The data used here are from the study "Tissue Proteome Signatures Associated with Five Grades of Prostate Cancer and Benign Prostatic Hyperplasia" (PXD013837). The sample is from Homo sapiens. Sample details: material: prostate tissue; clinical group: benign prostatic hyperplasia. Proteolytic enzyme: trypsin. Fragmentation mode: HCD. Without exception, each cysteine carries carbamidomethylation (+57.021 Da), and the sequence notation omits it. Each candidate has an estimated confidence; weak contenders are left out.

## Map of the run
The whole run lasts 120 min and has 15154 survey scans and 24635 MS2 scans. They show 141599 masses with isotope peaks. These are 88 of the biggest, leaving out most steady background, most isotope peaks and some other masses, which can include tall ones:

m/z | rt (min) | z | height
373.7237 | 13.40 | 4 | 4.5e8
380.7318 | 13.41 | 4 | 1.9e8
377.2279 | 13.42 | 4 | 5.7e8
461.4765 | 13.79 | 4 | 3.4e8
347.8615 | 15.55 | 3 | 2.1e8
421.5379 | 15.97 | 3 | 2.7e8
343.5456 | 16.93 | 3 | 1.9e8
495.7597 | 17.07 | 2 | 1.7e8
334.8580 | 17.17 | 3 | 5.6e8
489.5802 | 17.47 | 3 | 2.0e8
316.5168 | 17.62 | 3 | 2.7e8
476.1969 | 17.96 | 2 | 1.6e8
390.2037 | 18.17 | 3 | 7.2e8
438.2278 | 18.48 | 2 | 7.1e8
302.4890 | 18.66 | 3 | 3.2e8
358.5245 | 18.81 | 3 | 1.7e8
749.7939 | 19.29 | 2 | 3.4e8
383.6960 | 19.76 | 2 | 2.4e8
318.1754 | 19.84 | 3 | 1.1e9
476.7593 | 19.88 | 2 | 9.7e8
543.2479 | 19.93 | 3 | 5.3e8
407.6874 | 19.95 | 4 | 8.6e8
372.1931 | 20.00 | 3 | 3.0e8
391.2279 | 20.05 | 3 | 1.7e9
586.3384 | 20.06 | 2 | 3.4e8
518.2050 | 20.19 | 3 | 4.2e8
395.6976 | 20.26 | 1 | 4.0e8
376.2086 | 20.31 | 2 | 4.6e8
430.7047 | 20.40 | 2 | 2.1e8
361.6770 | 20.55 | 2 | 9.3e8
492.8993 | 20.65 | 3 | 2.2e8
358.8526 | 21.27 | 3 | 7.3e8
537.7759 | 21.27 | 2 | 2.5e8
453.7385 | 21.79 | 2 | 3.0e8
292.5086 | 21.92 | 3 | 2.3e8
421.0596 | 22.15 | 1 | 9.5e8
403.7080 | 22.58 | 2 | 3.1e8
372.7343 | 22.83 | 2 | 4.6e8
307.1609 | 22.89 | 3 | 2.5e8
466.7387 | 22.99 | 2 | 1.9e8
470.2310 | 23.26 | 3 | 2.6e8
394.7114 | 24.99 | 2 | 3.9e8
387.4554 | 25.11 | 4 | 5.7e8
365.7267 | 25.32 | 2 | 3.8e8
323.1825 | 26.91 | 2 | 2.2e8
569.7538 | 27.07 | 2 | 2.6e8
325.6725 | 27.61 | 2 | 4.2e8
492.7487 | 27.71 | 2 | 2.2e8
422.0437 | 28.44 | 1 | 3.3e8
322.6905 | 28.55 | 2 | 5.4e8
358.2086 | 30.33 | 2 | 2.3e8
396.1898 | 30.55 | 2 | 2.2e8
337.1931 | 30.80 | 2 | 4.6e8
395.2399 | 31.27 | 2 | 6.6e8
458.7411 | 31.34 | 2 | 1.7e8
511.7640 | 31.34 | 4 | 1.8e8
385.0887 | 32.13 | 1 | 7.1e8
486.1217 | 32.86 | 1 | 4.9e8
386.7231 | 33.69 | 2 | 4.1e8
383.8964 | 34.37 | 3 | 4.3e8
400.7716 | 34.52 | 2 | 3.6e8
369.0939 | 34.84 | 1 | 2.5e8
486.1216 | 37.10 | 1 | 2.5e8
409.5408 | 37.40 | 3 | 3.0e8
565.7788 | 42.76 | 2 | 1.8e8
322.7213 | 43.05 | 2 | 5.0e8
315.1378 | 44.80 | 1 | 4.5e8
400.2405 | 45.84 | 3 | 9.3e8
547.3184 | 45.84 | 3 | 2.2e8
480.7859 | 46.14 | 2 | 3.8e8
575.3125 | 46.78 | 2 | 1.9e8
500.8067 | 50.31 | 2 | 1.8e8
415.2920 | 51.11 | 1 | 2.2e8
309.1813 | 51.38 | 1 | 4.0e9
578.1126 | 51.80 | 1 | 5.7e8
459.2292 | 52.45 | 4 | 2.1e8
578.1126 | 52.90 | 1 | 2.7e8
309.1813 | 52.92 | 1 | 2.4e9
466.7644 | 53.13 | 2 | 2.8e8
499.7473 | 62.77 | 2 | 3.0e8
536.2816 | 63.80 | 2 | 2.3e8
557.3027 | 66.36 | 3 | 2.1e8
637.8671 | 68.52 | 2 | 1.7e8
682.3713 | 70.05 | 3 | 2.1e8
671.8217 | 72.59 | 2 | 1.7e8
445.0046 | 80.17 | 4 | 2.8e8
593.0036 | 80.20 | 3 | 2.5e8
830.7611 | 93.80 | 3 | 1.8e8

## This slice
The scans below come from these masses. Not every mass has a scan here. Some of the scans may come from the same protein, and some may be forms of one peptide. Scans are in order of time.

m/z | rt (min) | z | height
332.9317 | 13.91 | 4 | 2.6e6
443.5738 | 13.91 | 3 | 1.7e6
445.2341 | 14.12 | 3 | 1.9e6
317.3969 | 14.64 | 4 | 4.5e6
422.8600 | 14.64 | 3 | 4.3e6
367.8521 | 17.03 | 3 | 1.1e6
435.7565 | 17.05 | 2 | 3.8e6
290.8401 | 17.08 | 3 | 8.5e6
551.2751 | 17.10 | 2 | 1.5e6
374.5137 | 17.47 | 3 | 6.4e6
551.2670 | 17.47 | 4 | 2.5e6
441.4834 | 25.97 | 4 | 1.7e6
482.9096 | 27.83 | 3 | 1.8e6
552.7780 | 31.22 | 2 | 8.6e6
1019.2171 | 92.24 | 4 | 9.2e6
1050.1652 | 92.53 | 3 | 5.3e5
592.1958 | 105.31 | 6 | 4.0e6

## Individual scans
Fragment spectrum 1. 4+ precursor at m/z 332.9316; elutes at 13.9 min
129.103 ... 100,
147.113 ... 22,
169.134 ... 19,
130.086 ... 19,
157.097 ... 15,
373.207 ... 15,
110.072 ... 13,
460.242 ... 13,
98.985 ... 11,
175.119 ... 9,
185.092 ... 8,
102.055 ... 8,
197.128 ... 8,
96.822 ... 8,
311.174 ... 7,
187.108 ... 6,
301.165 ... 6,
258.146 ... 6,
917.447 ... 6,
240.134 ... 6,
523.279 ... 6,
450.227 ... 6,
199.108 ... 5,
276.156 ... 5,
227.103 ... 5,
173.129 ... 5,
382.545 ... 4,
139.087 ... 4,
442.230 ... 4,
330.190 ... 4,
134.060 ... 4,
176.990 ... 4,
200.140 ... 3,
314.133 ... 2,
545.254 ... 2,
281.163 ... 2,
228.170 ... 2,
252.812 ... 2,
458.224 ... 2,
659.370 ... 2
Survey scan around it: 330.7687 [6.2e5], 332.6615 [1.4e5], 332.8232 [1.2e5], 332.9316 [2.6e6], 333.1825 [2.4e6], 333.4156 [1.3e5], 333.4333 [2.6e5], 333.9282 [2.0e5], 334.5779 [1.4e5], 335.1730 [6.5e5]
Peptide call: SPVKEEAKSPEK
Confidence in the match: high, 99%
Source protein: Neurofilament heavy polypeptide (NEFH, P12036)
Matched peaks:
* 102.06 = Imm-E
* 129.10 = y1-H2O
* 130.09 = y1-NH3
* 147.11 = y1
* 157.10 = a2
* 185.09 = b2
* 187.11 = y3^2
* 258.15 = y2-H2O
* 276.16 = y2
* 311.17 = y11^4
* 314.13 = internal-SPE
* 330.19 = y6^2
* 373.21 = y3
* 442.23 = y4-H2O
* 450.23 = y8-H2O^2
* 458.22 = internal-KEEA
* 460.24 = y4
* 523.28 = y9^2
* 659.37 = y6
* 917.45 = y8

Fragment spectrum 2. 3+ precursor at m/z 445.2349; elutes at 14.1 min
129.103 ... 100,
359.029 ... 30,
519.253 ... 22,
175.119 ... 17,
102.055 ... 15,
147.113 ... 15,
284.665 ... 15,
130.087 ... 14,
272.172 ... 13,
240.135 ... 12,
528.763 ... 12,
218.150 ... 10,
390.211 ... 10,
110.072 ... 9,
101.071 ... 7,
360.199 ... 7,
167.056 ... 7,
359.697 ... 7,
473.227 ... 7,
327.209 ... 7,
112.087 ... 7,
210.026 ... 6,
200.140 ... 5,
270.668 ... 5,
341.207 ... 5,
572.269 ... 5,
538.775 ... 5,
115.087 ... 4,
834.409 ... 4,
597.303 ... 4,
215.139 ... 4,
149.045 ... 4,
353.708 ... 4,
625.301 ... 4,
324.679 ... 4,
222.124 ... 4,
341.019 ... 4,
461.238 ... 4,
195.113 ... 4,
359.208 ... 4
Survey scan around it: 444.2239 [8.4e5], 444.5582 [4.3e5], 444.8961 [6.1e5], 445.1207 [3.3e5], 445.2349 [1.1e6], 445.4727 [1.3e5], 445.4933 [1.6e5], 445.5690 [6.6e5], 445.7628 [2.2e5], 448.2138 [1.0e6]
Peptide call: RKAEM[+15.9949]LQNEAK
Confidence in the match: fairly high, 90%
Source protein: Laminin subunit beta-1 (LAMB1, P07942)
Matched peaks:
* 101.07 = Imm-Q
* 102.06 = Imm-E
* 112.09 = Imm-R-NH3
* 129.10 = y1-H2O
* 130.09 = y1-NH3
* 147.11 = y1
* 200.14 = y2-H2O
* 218.15 = y2
* 461.24 = y4
* 572.27 = y5-NH3

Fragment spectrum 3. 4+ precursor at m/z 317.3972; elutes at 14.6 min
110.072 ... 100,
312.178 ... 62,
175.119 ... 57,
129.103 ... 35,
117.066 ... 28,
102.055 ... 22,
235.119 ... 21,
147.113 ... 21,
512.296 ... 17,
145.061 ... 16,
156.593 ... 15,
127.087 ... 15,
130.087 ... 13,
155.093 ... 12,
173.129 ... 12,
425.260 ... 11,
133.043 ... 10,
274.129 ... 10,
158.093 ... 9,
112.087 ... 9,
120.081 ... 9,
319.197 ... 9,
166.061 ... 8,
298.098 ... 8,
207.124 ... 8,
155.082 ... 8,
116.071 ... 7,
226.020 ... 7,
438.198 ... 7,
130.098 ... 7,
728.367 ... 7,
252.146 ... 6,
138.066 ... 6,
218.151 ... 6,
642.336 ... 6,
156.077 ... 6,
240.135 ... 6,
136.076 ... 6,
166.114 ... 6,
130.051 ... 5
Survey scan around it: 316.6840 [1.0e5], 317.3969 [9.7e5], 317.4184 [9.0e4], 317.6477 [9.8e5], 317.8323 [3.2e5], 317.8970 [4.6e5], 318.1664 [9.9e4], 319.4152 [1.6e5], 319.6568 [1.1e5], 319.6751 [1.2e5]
Peptide call: SGPHCSESIHR
Confidence in the match: high, 99%
Source protein: Lysosomal Pro-X carboxypeptidase (PRCP, P42785)
Matched peaks:
* 102.06 = Imm-E
* 110.07 = Imm-H
* 112.09 = Imm-R-NH3
* 117.07 = a2
* 127.09 = internal-GP-CO
* 133.04 = Imm-C(cam)
* 145.06 = b2
* 155.08 = internal-GP
* 156.59 = y2^2
* 158.09 = y1-NH3
* 175.12 = y1
* 207.12 = internal-PH-CO
* 235.12 = internal-PH
* 298.10 = internal-HC
* 312.18 = y2
* 425.26 = y3
* 512.30 = y4
* 728.37 = y6

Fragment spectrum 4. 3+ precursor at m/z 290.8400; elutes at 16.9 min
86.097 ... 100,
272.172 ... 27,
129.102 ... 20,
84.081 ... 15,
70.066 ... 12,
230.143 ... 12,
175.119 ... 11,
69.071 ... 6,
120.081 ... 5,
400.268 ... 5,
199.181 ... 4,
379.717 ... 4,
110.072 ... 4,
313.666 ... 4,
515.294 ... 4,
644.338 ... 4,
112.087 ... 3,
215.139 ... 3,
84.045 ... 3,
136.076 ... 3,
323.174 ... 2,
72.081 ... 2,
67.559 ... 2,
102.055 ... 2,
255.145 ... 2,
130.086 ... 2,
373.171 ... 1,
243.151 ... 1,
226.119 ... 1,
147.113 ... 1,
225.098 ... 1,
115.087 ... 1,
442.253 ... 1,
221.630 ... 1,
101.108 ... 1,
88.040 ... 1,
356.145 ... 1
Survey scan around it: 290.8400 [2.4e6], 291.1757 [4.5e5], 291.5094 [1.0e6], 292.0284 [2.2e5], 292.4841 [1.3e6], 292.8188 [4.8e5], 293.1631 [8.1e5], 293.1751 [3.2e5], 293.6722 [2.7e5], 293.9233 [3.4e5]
Peptide call: LIEDKPR
Confidence in the match: high, 99%
Source protein: Serine/arginine-rich splicing factor 6 (SRSF6, Q13247)
Matched peaks:
* 70.07 = Imm-P
* 84.05 = Imm-E-H2O
* 84.08 = Imm-K-NH3
* 86.10 = Imm-L/I
* 88.04 = Imm-D
* 101.11 = Imm-K
* 102.06 = Imm-E
* 112.09 = Imm-R-NH3
* 175.12 = y1
* 199.18 = a2
* 255.15 = y2-NH3
* 272.17 = y2
* 313.67 = y5-H2O^2
* 373.17 = internal-EDK
* 400.27 = y3
* 515.29 = y4
* 644.34 = y5

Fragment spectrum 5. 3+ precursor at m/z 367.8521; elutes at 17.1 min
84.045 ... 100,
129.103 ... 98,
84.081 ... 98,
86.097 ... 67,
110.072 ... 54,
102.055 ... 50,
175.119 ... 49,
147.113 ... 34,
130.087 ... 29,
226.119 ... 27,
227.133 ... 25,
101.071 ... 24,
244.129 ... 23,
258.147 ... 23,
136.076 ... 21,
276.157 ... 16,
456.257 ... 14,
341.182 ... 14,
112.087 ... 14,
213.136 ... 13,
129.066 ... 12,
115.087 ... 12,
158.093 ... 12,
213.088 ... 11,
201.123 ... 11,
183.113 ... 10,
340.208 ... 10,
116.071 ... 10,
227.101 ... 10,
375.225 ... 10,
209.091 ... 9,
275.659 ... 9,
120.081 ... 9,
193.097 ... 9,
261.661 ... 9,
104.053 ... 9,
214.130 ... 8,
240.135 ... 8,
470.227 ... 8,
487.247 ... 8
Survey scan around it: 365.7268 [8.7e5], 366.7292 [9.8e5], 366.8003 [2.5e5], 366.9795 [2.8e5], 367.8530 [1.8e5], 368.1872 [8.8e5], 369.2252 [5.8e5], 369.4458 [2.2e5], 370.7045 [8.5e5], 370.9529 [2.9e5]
Peptide call: KDPEQEVEK
Confidence in the match: high, 99%
Source protein: Serrate RNA effector molecule homolog (SRRT, Q9BXP5)
Matched peaks:
* 84.05 = Imm-E-H2O
* 84.08 = Imm-K-NH3
* 101.07 = Imm-Q
* 102.06 = Imm-E
* 129.10 = y1-H2O
* 130.09 = y1-NH3
* 147.11 = y1
* 226.12 = b2-H2O
* 227.10 = b2-NH3
* 244.13 = b2
* 258.15 = y2-H2O
* 276.16 = y2
* 341.18 = b3
* 375.23 = y3
* 470.23 = b4
* 487.25 = y4-NH3

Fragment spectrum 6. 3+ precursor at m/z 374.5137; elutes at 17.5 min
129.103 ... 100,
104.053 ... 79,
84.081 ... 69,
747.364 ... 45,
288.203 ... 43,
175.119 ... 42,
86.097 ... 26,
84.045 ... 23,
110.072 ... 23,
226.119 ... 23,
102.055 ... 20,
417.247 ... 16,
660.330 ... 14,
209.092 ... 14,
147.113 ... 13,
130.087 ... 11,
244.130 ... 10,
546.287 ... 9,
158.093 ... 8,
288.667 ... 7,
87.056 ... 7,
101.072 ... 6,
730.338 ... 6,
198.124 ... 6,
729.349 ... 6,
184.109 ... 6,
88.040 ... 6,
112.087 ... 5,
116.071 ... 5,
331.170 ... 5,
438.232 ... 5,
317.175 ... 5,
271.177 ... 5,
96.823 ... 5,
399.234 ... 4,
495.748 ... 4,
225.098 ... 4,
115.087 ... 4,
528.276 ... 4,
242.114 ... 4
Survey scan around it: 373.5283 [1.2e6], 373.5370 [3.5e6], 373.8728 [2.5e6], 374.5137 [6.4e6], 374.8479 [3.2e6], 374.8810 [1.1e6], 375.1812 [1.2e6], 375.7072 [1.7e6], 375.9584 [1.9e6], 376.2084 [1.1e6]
Peptide call: MDKSNEELR
Confidence in the match: high, 99%
Source protein: Laminin subunit beta-1 (LAMB1, P07942)
Matched peaks:
* 84.05 = Imm-E-H2O
* 84.08 = Imm-K-NH3
* 86.10 = Imm-L/I
* 87.06 = Imm-N
* 88.04 = Imm-D
* 102.06 = Imm-E
* 104.05 = Imm-M
* 112.09 = Imm-R-NH3
* 158.09 = y1-NH3
* 175.12 = y1
* 244.13 = internal-DK
* 271.18 = y2-NH3
* 288.20 = y2
* 399.23 = y3-H2O
* 417.25 = y3
* 438.23 = y7^2
* 495.75 = y8^2
* 528.28 = y4-H2O
* 546.29 = y4
* 660.33 = y5
* 729.35 = y6-H2O
* 730.34 = y6-NH3
* 747.36 = y6

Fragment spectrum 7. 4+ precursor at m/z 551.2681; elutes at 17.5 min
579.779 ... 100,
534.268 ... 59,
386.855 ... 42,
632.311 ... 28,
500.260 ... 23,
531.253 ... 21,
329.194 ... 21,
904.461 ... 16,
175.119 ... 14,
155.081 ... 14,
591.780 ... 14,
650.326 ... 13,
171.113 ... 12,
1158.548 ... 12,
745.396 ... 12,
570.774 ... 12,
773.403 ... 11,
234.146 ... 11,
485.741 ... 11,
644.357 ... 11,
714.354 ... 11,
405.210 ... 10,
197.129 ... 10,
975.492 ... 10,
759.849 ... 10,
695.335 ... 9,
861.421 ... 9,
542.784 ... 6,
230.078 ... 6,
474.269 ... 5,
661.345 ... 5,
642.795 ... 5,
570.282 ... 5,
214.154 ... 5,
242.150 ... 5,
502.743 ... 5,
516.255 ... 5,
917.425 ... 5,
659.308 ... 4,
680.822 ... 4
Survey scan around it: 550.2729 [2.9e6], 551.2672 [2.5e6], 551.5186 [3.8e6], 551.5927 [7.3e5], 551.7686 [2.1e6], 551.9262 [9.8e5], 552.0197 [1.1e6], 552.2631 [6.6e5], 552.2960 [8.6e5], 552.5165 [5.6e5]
Peptide call: KQIQESEHMKVENSENGSK
Confidence in the match: low, 60%
Not ruled out: something unlisted, low, 40%
Source protein: Myosin light chain kinase, smooth muscle (MYLK, Q15746), if the peptide is right
Matched peaks:
* 234.15 = y2
* 405.21 = y4
* 661.35 = b11-NH3^2

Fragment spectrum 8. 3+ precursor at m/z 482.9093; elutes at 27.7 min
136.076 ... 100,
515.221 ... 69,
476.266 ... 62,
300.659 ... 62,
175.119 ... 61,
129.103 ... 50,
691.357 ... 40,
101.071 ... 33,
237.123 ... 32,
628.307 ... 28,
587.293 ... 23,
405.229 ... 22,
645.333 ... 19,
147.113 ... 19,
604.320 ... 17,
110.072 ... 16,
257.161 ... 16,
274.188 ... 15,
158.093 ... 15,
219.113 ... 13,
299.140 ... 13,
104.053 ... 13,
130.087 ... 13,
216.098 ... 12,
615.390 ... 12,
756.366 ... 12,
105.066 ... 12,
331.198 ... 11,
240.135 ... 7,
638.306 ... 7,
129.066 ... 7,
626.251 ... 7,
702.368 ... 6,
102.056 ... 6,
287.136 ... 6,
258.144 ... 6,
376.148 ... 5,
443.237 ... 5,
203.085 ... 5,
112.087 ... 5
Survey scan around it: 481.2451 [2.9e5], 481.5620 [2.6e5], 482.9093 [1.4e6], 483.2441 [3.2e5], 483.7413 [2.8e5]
Peptide call: GERGDLQSQAMVR
Confidence in the match: high, 99%
Source protein: Collagen alpha-1(XIV) chain (COL14A1, Q05707)
Matched peaks:
* 101.07 = Imm-Q
* 102.06 = Imm-E
* 104.05 = Imm-M
* 112.09 = Imm-R-NH3
* 158.09 = y1-NH3
* 175.12 = y1
* 203.09 = internal-AM
* 216.10 = internal-QS
* 257.16 = y2-NH3
* 274.19 = y2
* 287.14 = internal-SQA
* 405.23 = y3
* 476.27 = y4
* 515.22 = b5
* 587.29 = y5-NH3
* 604.32 = y5
* 628.31 = b6
* 691.36 = y6
* 756.37 = b7

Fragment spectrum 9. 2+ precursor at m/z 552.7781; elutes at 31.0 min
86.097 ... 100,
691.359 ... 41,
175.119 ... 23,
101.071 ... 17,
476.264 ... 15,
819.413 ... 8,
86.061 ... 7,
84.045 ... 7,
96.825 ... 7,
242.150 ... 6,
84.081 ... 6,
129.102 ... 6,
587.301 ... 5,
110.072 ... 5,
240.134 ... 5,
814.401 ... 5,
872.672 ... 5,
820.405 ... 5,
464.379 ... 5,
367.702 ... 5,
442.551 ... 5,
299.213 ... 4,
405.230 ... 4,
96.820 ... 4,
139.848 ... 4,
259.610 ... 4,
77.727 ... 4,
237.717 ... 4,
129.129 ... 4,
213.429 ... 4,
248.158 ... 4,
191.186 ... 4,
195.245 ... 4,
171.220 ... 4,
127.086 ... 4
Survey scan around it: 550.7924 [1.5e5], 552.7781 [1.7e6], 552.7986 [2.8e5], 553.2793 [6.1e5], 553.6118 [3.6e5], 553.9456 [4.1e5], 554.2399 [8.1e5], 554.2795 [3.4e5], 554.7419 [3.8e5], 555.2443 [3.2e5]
Compared with scan 8, the neutral mass is about 342.16 Da lighter. Recurring here: that scan's y1, y3, y4 and y6.
Peptide call: GDLQSQAMVR
Confidence in the match: high, 99%
Source protein: Collagen alpha-1(XIV) chain (COL14A1, Q05707)
Matched peaks:
* 84.05 = Imm-Q-NH3
* 86.10 = Imm-L/I
* 101.07 = Imm-Q
* 175.12 = y1
* 242.15 = internal-LQ
* 405.23 = y3
* 476.26 = y4
* 587.30 = y5-NH3
* 691.36 = y6
* 819.41 = y7

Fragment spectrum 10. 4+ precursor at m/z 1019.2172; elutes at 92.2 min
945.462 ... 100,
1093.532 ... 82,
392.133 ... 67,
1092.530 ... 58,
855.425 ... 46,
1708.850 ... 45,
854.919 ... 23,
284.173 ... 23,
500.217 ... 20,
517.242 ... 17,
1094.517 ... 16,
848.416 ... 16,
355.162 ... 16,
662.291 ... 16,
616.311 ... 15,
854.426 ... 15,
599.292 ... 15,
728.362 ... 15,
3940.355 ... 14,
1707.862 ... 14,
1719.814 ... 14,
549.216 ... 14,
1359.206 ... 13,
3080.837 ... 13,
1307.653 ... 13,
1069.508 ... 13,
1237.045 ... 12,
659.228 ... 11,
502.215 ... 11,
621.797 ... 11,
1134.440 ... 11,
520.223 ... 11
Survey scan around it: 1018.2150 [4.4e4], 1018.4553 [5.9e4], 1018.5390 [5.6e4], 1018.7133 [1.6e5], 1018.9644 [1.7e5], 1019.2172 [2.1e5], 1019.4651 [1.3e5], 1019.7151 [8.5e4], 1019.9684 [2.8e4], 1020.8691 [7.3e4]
Peptide call: MMEMFGLVEKDFSSVEGVSMEPGTFN[+0.9840]VFPCYQLHK as its M+2 isotope
Confidence in the match: very low, 35%
Not ruled out: MMEMFGLVEKDFSSVEGVSMEPGTFNVFPCYQLHK as its M+3 isotope, very low, 25%; something unlisted, low, 40%
Source protein: Collagen alpha-1(XIV) chain (COL14A1, Q05707), if the peptide is right
Matched peaks for the first candidate:
* 284.17 = y2
* 392.13 = b3
* 549.22 = internal-PCYQ
* 848.42 = y6
* 854.92 = y14^2
* 855.43 = y14^2 isotope
* 945.46 = y7
* 1069.51 = y18-NH3^2
* 1092.53 = y8
* 1093.53 = y8 isotope
* 1708.85 = y14

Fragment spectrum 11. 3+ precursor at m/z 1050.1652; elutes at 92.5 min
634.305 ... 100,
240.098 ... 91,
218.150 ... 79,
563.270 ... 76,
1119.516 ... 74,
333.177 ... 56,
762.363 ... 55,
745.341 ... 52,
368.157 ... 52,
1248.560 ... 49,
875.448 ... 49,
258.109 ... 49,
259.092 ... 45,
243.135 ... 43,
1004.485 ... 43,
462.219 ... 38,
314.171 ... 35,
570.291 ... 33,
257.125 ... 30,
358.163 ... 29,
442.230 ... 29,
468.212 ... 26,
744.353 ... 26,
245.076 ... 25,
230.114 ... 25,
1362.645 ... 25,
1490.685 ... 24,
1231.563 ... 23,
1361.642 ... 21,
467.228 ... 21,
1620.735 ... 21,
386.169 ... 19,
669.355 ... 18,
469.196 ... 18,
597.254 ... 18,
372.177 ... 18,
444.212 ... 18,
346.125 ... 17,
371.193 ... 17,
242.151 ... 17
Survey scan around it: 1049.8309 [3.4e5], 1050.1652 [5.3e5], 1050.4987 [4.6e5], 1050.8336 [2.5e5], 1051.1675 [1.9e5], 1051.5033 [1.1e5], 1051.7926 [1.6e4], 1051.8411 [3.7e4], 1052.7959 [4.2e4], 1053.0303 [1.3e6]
Peptide call: ALEQQVEEMKTQLEELEDELQATEDAK as its M+1 isotope
Confidence in the match: medium, 65%
Not ruled out: ALEQQVEEMKTQ[+0.9840]LEELEDELQATEDAK, very low, 10%; something unlisted, very low, 25%
Source protein: Myosin-9 (MYH9, P35579), if the peptide is right
Matched peaks for the first candidate:
* 218.15 = y2
* 230.11 = internal-TQ
* 240.10 = internal-EQ-H2O
* 242.15 = internal-QL
* 243.14 = internal-LE
* 245.08 = internal-ED
* 257.13 = internal-QQ
* 258.11 = internal-EQ
* 259.09 = internal-EE
* 314.17 = b3
* 333.18 = y3
* 346.13 = internal-TED
* 358.16 = internal-VEE
* 368.16 = internal-EQQ-H2O
* 371.19 = internal-LEQ
* 372.18 = internal-LEE
* 386.17 = internal-EQQ
* 442.23 = b4
* 444.21 = y4-H2O
* 462.22 = y4
* 563.27 = y5
* 570.29 = b5
* 634.31 = y6
* 669.36 = b6
* 744.35 = y7-H2O
* 745.34 = y7-NH3
* 762.36 = y7
* 875.45 = y8
* 1004.49 = y9
* 1119.52 = y10
* 1231.56 = y21-NH3^2
* 1248.56 = y11
* 1361.64 = y12
* 1362.65 = y12 isotope
* 1490.69 = y13

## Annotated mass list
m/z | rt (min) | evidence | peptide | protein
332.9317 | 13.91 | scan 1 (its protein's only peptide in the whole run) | SPVKEEAKSPEK | NEFH (rests on one peptide)
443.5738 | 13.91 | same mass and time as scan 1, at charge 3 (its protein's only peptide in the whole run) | SPVKEEAKSPEK | NEFH (rests on one peptide)
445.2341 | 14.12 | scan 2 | RKAEM[+15.9949]LQNEAK | LAMB1
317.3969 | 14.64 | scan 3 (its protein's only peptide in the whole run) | SGPHCSESIHR | PRCP (rests on one peptide)
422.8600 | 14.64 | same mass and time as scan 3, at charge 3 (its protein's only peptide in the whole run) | SGPHCSESIHR | PRCP (rests on one peptide)
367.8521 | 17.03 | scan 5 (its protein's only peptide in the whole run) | KDPEQEVEK | SRRT (rests on one peptide)
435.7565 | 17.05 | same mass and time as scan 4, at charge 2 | LIEDKPR | SRSF6
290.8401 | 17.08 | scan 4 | LIEDKPR | SRSF6
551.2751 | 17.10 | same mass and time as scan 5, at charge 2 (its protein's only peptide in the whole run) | KDPEQEVEK | SRRT (rests on one peptide)
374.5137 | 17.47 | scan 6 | MDKSNEELR | LAMB1
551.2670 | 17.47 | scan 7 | KQIQESEHMKVENSENGSK (uncertain) | MYLK, if the peptide is right
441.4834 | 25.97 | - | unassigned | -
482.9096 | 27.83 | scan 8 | GERGDLQSQAMVR | COL14A1
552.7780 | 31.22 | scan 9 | GDLQSQAMVR | COL14A1
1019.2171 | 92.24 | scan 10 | MMEMFGLVEKDFSSVEGVSMEPGTFN[+0.9840]VFPCYQLHK as its M+2 isotope (only a guess) | COL14A1, if the peptide is right
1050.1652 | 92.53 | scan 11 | ALEQQVEEMKTQLEELEDELQATEDAK as its M+1 isotope (uncertain) | MYH9, if the peptide is right
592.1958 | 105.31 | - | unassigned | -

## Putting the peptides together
- Scans 2 and 6: 2 peptides of Laminin subunit beta-1 (LAMB1, P07942). These scans cover residues 1493-1501 and 1717-1727 of its 1786 residues.
- Scans 8 and 9: 2 peptides of Collagen alpha-1(XIV) chain (COL14A1, Q05707). These scans cover residues 1605-1617 of its 1796 residues. Scan 10 may belong here too.